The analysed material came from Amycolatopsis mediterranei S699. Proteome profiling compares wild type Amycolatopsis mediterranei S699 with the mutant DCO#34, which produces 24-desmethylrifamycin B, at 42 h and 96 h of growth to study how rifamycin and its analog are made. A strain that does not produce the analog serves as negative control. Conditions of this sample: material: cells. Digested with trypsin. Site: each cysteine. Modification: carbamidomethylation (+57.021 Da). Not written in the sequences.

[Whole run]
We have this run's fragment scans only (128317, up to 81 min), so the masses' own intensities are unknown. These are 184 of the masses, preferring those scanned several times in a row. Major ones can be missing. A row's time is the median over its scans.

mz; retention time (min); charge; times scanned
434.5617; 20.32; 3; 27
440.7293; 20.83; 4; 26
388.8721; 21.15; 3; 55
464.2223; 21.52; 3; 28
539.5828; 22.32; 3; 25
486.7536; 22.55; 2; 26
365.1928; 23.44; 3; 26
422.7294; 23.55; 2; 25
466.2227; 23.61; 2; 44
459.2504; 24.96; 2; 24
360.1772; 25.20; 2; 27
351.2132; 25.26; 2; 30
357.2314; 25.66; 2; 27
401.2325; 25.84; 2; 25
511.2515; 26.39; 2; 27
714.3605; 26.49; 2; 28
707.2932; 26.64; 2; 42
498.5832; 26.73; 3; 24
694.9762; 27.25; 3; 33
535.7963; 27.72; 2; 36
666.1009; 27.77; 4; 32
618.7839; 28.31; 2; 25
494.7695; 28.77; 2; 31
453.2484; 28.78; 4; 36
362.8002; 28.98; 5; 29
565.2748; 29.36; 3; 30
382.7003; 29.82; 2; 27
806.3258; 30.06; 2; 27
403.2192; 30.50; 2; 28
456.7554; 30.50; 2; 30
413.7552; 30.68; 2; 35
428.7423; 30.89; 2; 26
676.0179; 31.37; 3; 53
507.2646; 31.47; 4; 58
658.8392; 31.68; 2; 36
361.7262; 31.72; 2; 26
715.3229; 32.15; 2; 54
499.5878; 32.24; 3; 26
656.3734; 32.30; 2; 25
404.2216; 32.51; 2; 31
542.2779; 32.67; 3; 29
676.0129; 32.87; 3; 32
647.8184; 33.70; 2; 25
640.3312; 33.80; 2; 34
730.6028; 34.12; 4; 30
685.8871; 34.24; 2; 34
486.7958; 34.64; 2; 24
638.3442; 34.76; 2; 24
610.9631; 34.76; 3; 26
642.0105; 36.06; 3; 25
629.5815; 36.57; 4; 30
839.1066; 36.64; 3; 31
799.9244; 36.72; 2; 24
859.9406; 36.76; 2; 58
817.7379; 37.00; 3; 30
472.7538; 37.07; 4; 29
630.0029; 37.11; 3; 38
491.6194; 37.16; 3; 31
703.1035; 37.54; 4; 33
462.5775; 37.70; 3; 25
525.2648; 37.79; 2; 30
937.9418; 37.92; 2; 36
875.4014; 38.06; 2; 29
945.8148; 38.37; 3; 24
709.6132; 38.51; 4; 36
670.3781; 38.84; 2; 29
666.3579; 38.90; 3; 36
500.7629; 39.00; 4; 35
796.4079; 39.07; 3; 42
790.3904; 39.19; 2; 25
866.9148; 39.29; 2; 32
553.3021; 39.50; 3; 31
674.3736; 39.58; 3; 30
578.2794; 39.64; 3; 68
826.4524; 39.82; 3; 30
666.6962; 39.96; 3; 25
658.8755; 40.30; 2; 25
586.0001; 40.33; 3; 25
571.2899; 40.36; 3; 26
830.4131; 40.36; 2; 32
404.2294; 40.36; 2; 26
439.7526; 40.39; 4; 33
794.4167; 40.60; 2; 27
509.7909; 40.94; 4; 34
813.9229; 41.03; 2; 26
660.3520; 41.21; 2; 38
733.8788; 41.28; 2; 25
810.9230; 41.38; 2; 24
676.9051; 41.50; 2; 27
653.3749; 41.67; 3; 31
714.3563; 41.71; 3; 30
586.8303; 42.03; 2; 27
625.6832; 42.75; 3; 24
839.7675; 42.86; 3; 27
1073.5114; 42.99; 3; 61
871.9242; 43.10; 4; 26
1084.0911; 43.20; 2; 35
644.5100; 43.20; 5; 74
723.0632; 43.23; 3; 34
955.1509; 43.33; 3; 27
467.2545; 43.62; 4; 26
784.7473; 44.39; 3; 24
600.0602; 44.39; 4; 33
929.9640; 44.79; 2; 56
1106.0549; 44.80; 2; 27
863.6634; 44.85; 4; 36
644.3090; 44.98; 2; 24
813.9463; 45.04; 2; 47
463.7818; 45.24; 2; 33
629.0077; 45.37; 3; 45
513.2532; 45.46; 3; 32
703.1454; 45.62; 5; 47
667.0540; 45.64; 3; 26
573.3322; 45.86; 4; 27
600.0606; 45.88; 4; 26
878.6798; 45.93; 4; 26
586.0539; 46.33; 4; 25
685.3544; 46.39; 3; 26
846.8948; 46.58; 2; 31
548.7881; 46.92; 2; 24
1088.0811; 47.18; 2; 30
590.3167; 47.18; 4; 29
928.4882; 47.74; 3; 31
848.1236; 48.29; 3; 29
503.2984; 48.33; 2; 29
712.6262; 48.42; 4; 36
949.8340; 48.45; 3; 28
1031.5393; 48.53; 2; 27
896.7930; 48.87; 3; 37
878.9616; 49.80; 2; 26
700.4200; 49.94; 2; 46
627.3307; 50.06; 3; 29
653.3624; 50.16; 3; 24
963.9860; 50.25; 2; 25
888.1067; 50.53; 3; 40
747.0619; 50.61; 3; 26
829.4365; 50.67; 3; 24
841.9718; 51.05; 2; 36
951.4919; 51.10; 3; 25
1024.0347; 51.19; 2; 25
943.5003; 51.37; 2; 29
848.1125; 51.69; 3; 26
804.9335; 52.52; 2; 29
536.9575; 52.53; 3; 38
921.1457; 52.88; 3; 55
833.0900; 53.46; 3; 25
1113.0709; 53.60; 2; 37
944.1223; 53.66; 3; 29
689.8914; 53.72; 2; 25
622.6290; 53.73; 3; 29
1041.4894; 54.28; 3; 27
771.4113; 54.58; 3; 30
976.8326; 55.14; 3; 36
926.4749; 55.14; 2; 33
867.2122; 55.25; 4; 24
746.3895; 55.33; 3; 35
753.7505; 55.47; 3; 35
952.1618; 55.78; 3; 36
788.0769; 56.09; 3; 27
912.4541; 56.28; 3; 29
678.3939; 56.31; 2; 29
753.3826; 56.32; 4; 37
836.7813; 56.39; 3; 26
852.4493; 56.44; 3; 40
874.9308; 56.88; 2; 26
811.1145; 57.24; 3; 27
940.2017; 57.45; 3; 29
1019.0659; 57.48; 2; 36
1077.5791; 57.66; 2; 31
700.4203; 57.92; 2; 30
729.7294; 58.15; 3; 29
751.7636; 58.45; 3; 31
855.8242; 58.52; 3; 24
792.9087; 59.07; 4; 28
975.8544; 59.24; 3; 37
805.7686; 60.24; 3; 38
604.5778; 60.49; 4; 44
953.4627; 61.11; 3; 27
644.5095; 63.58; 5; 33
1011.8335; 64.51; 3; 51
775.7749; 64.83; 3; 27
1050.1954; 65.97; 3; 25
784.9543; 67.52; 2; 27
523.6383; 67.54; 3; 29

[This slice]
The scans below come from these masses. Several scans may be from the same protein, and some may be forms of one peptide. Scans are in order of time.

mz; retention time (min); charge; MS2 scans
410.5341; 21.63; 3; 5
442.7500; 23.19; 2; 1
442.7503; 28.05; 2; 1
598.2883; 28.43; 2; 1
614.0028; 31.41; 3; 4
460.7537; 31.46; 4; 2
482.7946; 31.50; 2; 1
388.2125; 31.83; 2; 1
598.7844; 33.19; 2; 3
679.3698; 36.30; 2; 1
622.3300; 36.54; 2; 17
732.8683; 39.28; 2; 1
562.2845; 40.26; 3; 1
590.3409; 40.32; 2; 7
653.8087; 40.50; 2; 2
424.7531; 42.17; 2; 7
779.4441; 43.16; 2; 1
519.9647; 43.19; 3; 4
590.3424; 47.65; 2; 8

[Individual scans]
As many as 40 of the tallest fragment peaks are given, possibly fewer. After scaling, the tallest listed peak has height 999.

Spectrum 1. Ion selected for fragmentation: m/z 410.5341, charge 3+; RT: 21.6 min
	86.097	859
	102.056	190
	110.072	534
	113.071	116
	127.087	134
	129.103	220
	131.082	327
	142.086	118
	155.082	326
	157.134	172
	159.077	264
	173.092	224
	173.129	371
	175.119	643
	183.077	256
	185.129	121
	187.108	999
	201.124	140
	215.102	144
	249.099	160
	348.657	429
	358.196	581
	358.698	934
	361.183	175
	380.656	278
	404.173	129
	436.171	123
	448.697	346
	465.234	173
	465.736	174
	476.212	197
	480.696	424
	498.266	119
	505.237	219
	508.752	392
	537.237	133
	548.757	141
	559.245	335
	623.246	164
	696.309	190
Putative peptide: no reliable match

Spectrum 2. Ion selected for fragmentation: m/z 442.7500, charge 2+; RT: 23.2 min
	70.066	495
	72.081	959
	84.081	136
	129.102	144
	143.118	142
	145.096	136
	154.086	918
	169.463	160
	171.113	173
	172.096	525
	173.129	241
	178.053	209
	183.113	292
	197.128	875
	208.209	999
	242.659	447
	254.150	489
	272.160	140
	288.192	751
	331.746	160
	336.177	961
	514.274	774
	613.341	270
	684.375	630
Putative peptide: VTAVAGPNR, probability 90%
Marked peaks:
imm(P)	70.066
imm(V)	72.081
a2	173.129
b2-H2O	183.113
b3-H2O	254.150
b3	272.160
y5	514.274
y6	613.341
y7	684.375

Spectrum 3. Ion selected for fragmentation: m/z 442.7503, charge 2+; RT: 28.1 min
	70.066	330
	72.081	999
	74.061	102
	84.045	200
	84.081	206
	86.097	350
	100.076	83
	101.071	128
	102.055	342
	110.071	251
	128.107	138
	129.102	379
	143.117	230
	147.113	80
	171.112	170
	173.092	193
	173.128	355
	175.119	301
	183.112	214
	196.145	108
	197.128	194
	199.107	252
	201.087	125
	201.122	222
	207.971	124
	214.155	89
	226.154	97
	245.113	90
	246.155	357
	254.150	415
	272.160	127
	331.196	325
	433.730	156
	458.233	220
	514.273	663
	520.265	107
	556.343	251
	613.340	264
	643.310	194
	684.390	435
The same precursor as scan 2, but 5 min later. Shared peaks include scan 2's b3, y5 and y6.
Putative peptide: VTAVAGPNR, probability 99%
Marked peaks:
imm(P)	70.066
imm(V)	72.081
imm(T)	74.061
AV-CO internal	143.117
AV internal	171.112
TA internal	173.092
a2	173.128
y1	175.119
b2-H2O	183.112
b2	201.122
b3-H2O	254.150
b3	272.160
y5	514.273
y6	613.340

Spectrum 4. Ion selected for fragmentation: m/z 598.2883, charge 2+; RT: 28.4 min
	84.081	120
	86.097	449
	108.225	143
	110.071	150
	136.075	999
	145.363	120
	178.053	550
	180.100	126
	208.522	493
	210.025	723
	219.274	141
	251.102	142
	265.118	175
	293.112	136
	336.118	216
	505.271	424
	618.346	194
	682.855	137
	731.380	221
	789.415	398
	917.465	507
Putative peptide: YDGAGNITGTAR, probability 90%
Marked peaks:
imm(L/I)	86.097
imm(Y)	136.075
a2	251.102
b3	336.118
y5	505.271
y6	618.346
y8	789.415
y10	917.465

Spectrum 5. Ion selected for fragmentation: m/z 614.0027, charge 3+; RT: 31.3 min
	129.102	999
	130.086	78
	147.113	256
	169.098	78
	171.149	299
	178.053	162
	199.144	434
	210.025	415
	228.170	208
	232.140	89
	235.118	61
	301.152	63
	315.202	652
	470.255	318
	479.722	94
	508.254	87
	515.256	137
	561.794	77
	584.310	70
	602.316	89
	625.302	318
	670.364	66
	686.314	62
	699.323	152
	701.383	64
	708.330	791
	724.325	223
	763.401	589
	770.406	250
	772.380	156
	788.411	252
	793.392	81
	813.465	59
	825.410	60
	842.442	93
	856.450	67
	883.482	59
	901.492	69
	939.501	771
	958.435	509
Putative peptide: KGDTVTVSLPAANRDPAK, probability 99%
Marked peaks:
y1-H2O	129.102
y1-NH3	130.086
y1	147.113
b2-NH3	169.098
b3	301.152
y3	315.202
y9++	470.255
y11-NH3++	561.794
b6-H2O	584.310
b6	602.316
PAANRD internal	625.302
y13++	670.364
b7	701.383
b15++	763.401
b8-H2O	770.406
b8	788.411
y8-NH3	825.410
y8	842.442
y17++	856.450
b9-H2O	883.482
b9	901.492
y9	939.501

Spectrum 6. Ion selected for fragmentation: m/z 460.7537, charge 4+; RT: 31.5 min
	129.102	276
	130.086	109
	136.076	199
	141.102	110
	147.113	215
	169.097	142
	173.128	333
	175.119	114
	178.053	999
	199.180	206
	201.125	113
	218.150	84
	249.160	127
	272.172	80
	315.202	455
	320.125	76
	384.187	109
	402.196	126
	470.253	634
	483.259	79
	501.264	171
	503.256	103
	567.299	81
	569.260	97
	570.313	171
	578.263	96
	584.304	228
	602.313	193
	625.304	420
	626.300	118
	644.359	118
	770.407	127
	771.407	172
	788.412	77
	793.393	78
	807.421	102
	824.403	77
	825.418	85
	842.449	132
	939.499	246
The same neutral mass as scan 5, at another charge and at about the same time. Recurring here: that scan's b6, b8, y1, y3, y8, y9 and y9++.
Putative peptide: KGDTVTVSLPAANRDPAK, probability 99%
Marked peaks:
y1-H2O	129.102
y1-NH3	130.086
y1	147.113
b2-NH3	169.097
y2-NH3	201.125
y2	218.150
y3	315.202
b4-H2O	384.187
b4	402.196
y9++	470.253
b5-H2O	483.259
b5	501.264
y11++	570.313
b6-H2O	584.304
b6	602.313
PAANRD internal	625.304
b8-H2O	770.407
y7	771.407
b8	788.412
y8-NH3	825.418
y8	842.449
y9	939.499

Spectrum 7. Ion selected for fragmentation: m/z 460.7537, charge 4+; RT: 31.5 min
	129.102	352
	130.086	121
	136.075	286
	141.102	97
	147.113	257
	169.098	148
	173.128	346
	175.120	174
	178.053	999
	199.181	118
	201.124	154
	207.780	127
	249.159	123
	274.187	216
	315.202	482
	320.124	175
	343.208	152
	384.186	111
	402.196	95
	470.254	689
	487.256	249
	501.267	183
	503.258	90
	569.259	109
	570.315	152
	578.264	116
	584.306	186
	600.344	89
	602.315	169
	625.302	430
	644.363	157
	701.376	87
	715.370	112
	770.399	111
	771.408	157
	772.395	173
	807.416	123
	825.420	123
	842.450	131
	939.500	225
Same precursor as scan 6 and at about the same time. Recurring here: that scan's b6, y1, y3, y7, y8, y9, y9++ and y11++.
Putative peptide: KGDTVTVSLPAANRDPAK, probability 99%
Marked peaks:
y1-H2O	129.102
y1-NH3	130.086
y1	147.113
b2-NH3	169.098
y2-NH3	201.124
y3	315.202
b4-H2O	384.186
b4	402.196
y9++	470.254
b5	501.267
y11++	570.315
b6-H2O	584.306
b6	602.315
PAANRD internal	625.302
b7	701.376
b8-H2O	770.399
y7	771.408
y8-NH3	825.420
y8	842.450
y9	939.500
Likely also present: FGDLSGPAR (2+), giving y1 175.120, b3 320.124, y3 343.208, y6 600.344, y7 715.370, y8 772.395

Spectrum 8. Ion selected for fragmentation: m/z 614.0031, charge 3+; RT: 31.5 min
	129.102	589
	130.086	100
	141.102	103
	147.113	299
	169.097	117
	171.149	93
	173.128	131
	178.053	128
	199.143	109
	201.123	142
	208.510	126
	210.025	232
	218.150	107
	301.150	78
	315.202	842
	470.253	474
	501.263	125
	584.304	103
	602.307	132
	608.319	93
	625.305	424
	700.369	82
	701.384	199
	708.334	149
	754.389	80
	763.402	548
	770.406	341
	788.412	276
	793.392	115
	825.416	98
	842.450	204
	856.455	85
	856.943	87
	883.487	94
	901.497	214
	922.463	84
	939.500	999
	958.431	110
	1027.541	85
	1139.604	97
The same precursor as scan 5 and at about the same time. Shared peaks include scan 5's b9, b15++, y1, y3, y8, y9, y9++ and y17++.
Putative peptide: KGDTVTVSLPAANRDPAK, probability 99%
Marked peaks:
y1-H2O	129.102
y1-NH3	130.086
y1	147.113
b2-NH3	169.097
y2-NH3	201.123
y2	218.150
b3	301.150
y3	315.202
y9++	470.253
b5	501.263
b6-H2O	584.304
b6	602.307
p-NH3+++	608.319
PAANRD internal	625.305
y6	700.369
b7	701.384
y7-NH3	754.389
b15++	763.402
b8-H2O	770.406
b8	788.412
y8-NH3	825.416
y8	842.450
y17++	856.455
b9-H2O	883.487
b9	901.497
y9-NH3	922.463
y9	939.500
y11	1139.604

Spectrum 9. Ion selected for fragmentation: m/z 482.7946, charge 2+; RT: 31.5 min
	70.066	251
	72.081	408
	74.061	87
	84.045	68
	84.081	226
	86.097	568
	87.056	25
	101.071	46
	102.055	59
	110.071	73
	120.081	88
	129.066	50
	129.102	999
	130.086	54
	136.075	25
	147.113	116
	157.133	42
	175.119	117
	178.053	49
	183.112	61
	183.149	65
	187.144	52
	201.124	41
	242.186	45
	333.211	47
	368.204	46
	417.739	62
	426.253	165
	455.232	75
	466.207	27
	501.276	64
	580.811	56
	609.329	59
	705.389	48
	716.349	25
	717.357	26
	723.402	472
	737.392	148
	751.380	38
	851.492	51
Putative peptide: LKGSVFSVK, probability 65%
Marked peaks:
imm(V)	72.081
imm(K-NH3)	84.081
imm(L/I)	86.097
imm(F)	120.081
y1-H2O	129.102
y1-NH3	130.086
y1	147.113
b2	242.186
y3	333.211
y8-NH3++	417.739
y8++	426.253
y7-H2O	705.389
y7	723.402
y8	851.492

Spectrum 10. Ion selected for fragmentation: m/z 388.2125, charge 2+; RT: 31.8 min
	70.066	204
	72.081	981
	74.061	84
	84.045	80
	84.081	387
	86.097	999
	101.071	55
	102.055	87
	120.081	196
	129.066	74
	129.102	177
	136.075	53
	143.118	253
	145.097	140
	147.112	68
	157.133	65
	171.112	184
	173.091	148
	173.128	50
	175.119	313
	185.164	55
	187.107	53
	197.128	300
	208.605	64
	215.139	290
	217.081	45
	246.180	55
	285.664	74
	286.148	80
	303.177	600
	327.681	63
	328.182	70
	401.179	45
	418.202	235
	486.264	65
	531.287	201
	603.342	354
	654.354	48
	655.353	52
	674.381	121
Putative peptide: TALEDVK, probability 98%
Marked peaks:
imm(V)	72.081
a1	74.061
imm(E-H2O)	84.045
imm(K-NH3)	84.081
imm(L/I)	86.097
imm(E)	102.055
y1-H2O	129.102
a2	145.097
y1	147.112
b2	173.091
y2	246.180

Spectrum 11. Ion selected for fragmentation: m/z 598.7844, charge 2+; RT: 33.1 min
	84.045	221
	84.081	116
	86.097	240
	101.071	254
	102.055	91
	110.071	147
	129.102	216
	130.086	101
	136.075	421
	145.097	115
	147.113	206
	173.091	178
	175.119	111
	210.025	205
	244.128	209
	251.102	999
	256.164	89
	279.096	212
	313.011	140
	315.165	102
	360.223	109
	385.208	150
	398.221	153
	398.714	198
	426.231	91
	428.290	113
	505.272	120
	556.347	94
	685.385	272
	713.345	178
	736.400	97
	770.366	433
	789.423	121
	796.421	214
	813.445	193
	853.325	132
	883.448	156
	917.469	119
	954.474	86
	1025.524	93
Putative peptide: YDGAGNITGTAR with an M+1 precursor, probability 45%
Marked peaks:
imm(L/I)	86.097
imm(Y)	136.075
y1	175.119
a2	251.102
b2	279.096
y5	505.272
y8	789.423
y10	917.469

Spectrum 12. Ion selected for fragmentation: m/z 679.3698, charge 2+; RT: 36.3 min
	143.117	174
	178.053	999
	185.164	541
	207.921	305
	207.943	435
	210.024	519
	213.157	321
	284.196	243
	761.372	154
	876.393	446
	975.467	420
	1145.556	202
Putative peptide: LVAVVDSSDTPVR, probability 90%
Marked peaks:
a2	185.164
b2	213.157
b3	284.196
y7	761.372
y8	876.393
y9	975.467
y11	1145.556

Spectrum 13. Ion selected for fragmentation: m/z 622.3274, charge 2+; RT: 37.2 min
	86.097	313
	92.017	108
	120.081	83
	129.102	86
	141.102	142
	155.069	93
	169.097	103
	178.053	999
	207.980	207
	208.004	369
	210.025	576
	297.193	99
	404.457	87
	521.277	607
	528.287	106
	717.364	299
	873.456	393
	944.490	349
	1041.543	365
Putative peptide: TTPAGVQEVWR, probability 90%
Marked peaks:
y9++	521.277
y5	717.364
y7	873.456
y8	944.490
y9	1041.543

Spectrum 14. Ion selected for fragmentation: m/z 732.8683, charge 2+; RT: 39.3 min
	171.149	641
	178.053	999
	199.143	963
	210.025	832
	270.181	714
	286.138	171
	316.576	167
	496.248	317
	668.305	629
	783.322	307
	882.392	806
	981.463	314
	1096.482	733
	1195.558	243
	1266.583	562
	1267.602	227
Putative peptide: VVAVDVVDGDTGYR, probability 99%
Marked peaks:
a2	171.149
b2	199.143
b3	270.181
AVD internal	286.138
y4	496.248
y6	668.305
y7	783.322
y8	882.392
y9	981.463
y10	1096.482
y11	1195.558
y12	1266.583

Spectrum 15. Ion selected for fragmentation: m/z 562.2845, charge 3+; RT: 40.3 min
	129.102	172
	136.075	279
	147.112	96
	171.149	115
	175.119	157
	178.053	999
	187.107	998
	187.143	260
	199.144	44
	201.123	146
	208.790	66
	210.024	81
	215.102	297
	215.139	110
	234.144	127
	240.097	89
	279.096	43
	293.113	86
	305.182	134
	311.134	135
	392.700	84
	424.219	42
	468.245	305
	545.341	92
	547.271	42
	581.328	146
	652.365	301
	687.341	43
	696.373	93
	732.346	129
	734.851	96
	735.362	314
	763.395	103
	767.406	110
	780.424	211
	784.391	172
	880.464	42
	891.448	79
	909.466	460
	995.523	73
Putative peptide: unknown

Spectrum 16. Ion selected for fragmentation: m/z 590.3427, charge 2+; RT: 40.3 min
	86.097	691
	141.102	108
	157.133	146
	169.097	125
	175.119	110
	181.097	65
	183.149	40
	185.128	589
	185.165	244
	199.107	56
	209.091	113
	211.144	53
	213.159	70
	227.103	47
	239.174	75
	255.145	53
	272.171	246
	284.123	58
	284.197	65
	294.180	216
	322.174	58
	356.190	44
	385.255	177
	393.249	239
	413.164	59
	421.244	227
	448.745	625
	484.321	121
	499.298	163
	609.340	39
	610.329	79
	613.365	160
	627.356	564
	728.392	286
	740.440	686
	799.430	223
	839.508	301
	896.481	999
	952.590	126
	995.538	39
Putative peptide: LAVPADEVPLR, probability 95%
Marked peaks:
imm(L/I)	86.097
PA-CO internal	141.102
a2	157.133
PA internal	169.097
y1	175.119
PL-CO internal	183.149
b2	185.128
PL internal	211.144
PAD internal	284.123
b3	284.197
y6-NH3++	356.190
y3	385.255
PADE internal	413.164
y8++	448.745
y4	484.321
y5	613.365
y6	728.392
y7	799.430
y8	896.481
Likely also present: EPIVIQNIPR (2+), giving b2 227.103, y2 272.171, y4 499.298, y5 627.356, y6 740.440, y7 839.508, y8 952.590

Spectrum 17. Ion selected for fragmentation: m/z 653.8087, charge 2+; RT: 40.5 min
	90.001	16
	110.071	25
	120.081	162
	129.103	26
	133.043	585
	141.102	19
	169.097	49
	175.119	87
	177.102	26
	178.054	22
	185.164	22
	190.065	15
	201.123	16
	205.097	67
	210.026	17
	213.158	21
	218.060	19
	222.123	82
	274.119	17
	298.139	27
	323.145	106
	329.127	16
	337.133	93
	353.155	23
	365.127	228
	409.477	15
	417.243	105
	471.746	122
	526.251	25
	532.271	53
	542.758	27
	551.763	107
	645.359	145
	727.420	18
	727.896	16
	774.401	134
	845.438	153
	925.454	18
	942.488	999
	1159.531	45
Putative peptide: FGCPAELDIER, probability 99%
Marked peaks:
imm(F)	120.081
imm(C(cam))	133.043
PA-CO internal	141.102
PA internal	169.097
y1	175.119
a2	177.102
GC-CO internal	190.065
b2	205.097
GC internal	218.060
PAE internal	298.139
CPA internal	329.127
a3	337.133
b3	365.127
y3	417.243
y8++	471.746
PAELD internal	526.251
y4	532.271
y9-H2O++	542.758
y9++	551.763
y5	645.359
y6	774.401
y7	845.438
y8-NH3	925.454
y8	942.488
y10	1159.531

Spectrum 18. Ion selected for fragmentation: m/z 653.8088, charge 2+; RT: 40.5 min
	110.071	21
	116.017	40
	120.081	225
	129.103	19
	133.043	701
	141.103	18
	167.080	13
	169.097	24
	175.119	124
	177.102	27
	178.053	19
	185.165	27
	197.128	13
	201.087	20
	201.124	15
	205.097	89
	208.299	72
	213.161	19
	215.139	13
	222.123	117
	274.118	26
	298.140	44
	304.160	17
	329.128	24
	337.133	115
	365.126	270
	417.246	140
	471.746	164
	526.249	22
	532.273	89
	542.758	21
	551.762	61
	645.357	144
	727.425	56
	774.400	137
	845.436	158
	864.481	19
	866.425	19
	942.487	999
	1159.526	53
The same precursor as scan 17 and at about the same time. The peaks in common include scan 17's y3, y4, y5, y6, y7, y8, y8++ and y9++.
Putative peptide: FGCPAELDIER, probability 99%
Marked peaks:
imm(F)	120.081
imm(C(cam))	133.043
PA-CO internal	141.103
PA internal	169.097
y1	175.119
a2	177.102
AE internal	201.087
b2	205.097
PAE internal	298.140
y2	304.160
CPA internal	329.128
a3	337.133
b3	365.126
y3	417.246
y8++	471.746
PAELD internal	526.249
y4	532.273
y9-H2O++	542.758
y9++	551.762
y5	645.357
y6	774.400
y7	845.436
y8	942.487

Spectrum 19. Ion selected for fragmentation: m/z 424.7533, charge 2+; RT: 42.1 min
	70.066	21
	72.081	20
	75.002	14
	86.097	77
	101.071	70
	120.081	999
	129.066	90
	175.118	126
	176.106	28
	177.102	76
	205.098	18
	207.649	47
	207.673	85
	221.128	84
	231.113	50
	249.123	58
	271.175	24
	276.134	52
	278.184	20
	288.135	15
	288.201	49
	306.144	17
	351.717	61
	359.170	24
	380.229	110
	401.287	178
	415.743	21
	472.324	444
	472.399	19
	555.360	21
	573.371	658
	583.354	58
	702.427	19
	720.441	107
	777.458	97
Putative peptide: AGFTALLR, probability 99%
Marked peaks:
imm(L/I)	86.097
a2	101.071
imm(F)	120.081
b2	129.066
y1	175.118
GF-CO internal	177.102
GF internal	205.098
FT-CO internal	221.128
FT-H2O internal	231.113
FT internal	249.123
y2-NH3	271.175
b3	276.134
y5-H2O++	278.184
GFT-H2O internal	288.135
y2	288.201
GFT internal	306.144
y6-H2O++	351.717
b4-H2O	359.170
y7-H2O++	380.229
y3	401.287
p-H2O++	415.743
y4	472.324
y5-H2O	555.360
y5	573.371
y6-H2O	702.427
y6	720.441
y7	777.458

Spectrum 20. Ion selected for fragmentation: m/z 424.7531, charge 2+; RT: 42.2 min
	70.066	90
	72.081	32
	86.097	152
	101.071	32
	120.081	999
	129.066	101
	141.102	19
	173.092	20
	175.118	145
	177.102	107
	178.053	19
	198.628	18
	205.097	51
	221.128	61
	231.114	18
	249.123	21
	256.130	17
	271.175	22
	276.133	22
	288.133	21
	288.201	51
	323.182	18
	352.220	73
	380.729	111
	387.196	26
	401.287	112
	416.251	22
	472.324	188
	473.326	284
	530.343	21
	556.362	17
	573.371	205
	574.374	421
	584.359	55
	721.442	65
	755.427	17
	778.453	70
The same precursor as scan 19 and at about the same time. The peaks in common include that scan's b2, b3, y1, y2, y3, y4 and y5.
Putative peptide: AGFTALLR, probability 99%
Marked peaks:
imm(L/I)	86.097
a2	101.071
imm(F)	120.081
b2	129.066
TA internal	173.092
y1	175.118
GF-CO internal	177.102
GF internal	205.097
FT-CO internal	221.128
FT-H2O internal	231.114
FT internal	249.123
y2-NH3	271.175
b3	276.133
y2	288.201
y3	401.287
y4	472.324
y5	573.371

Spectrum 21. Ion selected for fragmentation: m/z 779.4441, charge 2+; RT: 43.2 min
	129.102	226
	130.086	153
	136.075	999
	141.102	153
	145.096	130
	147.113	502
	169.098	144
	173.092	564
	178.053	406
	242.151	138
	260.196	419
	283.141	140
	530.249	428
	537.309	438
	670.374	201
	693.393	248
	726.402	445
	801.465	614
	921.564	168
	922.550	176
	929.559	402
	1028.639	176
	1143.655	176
Relative to scan 10, the neutral mass is about 782.46 Da heavier. The peaks in common include that scan's b2 and y1. Shifted by that mass: that scan's y2 to 1028.639 (y9 here).
Putative peptide: TALEDVKLEGELIK, probability 99%
Marked peaks:
y1-H2O	129.102
y1-NH3	130.086
a2	145.096
y1	147.113
b2	173.092
y2	260.196
b5	530.249
y6-H2O	670.374
y12++	693.393
y7	801.465
y8	929.559
y9	1028.639
y10	1143.655

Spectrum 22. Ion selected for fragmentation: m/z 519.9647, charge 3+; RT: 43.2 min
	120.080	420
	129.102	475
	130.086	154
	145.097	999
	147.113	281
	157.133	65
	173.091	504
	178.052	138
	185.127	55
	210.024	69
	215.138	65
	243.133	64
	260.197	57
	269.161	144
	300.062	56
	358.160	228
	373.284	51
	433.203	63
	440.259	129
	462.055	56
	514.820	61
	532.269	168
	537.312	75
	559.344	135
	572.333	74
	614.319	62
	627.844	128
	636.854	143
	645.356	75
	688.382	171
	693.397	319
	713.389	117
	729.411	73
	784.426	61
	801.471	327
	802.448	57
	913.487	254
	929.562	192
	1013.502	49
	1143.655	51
Same neutral mass as scan 21, at another charge and at about the same time. The peaks in common include that scan's b2, y1, y2, y7, y8, y10 and y12++.
Putative peptide: TALEDVKLEGELIK, probability 99%
Marked peaks:
y1-H2O	129.102
y1-NH3	130.086
a2	145.097
y1	147.113
AL-CO internal	157.133
b2	173.091
AL internal	185.127
LE-CO internal	215.138
LE internal	243.133
y2	260.197
LED internal	358.160
y3	373.284
y9++	514.820
y5	559.344
y10++	572.333
y11-H2O++	627.844
y11++	636.854
y6	688.382
y12++	693.397
y7	801.471
y8	929.562
y10	1143.655

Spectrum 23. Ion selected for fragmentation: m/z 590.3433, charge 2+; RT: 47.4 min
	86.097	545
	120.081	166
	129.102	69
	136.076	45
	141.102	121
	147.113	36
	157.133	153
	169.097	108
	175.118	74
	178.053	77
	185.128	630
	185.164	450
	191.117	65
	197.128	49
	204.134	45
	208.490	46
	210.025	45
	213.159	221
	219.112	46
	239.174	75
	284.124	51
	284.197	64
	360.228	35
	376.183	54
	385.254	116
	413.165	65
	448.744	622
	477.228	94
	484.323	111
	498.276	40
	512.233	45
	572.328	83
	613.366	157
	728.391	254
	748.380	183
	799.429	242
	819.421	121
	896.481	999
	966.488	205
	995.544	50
The same precursor as scan 16, but 7 min later. The peaks in common include scan 16's y1, y3, y4, y5, y6, y7, y8 and y8++.
Putative peptide: LAVPADEVPLR, probability 99%
Marked peaks:
imm(L/I)	86.097
PA-CO internal	141.102
a2	157.133
PA internal	169.097
y1	175.118
b2	185.128
VP internal	197.128
PAD internal	284.124
b3	284.197
y3	385.254
PADE internal	413.165
y8++	448.744
y4	484.323
y9++	498.276
PADEV internal	512.233
y5	613.366
y6	728.391
y7	799.429
y8	896.481
y9	995.544
Likely also present: IVFAGTLTGDGK (2+), giving y1 147.113, y2 204.134, b2 213.159, b3 360.228, y4 376.183, y5 477.228, y8 748.380, y9 819.421, y10 966.488

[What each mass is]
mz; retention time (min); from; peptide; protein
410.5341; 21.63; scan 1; unknown; -
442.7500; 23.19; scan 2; VTAVAGPNR; RHS repeat-containing protein (A0A9R0UAD3)
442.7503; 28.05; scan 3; VTAVAGPNR; RHS repeat-containing protein (A0A9R0UAD3)
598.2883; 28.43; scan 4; YDGAGNITGTAR; RHS repeat-containing protein (A0A9R0UAD3)
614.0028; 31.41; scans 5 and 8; KGDTVTVSLPAANRDPAK; Cytochrome P450 (A0A9R0NR61)
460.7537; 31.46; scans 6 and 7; KGDTVTVSLPAANRDPAK; Cytochrome P450 (A0A9R0NR61)
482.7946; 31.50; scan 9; LKGSVFSVK (uncertain); Cytochrome P450 (A0A9R0NR61), if the peptide is right
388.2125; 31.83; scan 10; TALEDVK; Cytochrome P450 (A0A9R0NR61)
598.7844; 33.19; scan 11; YDGAGNITGTAR with an M+1 precursor (only a guess); RHS repeat-containing protein (A0A9R0UAD3), if the peptide is right
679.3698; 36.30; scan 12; LVAVVDSSDTPVR; RHS repeat-containing protein (A0A9R0UAD3)
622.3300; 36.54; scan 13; TTPAGVQEVWR; RHS repeat-containing protein (A0A9R0UAD3)
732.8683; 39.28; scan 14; VVAVDVVDGDTGYR; RHS repeat-containing protein (A0A9R0UAD3)
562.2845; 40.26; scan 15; unknown; -
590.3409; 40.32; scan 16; LAVPADEVPLR; Cytochrome P450 (A0A9R0NR61)
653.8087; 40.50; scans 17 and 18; FGCPAELDIER; Cytochrome P450 (A0A9R0NR61)
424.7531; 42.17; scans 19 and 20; AGFTALLR; Cytochrome P450 (A0A9R0NR61)
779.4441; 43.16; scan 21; TALEDVKLEGELIK; Cytochrome P450 (A0A9R0NR61)
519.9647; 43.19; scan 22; TALEDVKLEGELIK; Cytochrome P450 (A0A9R0NR61)
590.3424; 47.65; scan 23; LAVPADEVPLR; Cytochrome P450 (A0A9R0NR61)

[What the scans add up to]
- Scans 2, 3, 4, 12, 13 and 14: 5 peptides of RHS repeat-containing protein (RAM_26660, A0A9R0UAD3). These scans cover residues 537-550, 564-576, 803-813, 1089-1097 and 1103-1114 of its 1619 residues. Scan 11 may belong here too.
- Scans 5, 6, 7, 8, 10, 16, 17, 18, 19, 20, 21, 22 and 23: 6 peptides of Cytochrome P450 (RAM_03150, A0A9R0NR61). These scans cover residues 288-330, 357-364 and 371-381 of its 396 residues. Scan 9 may belong here too.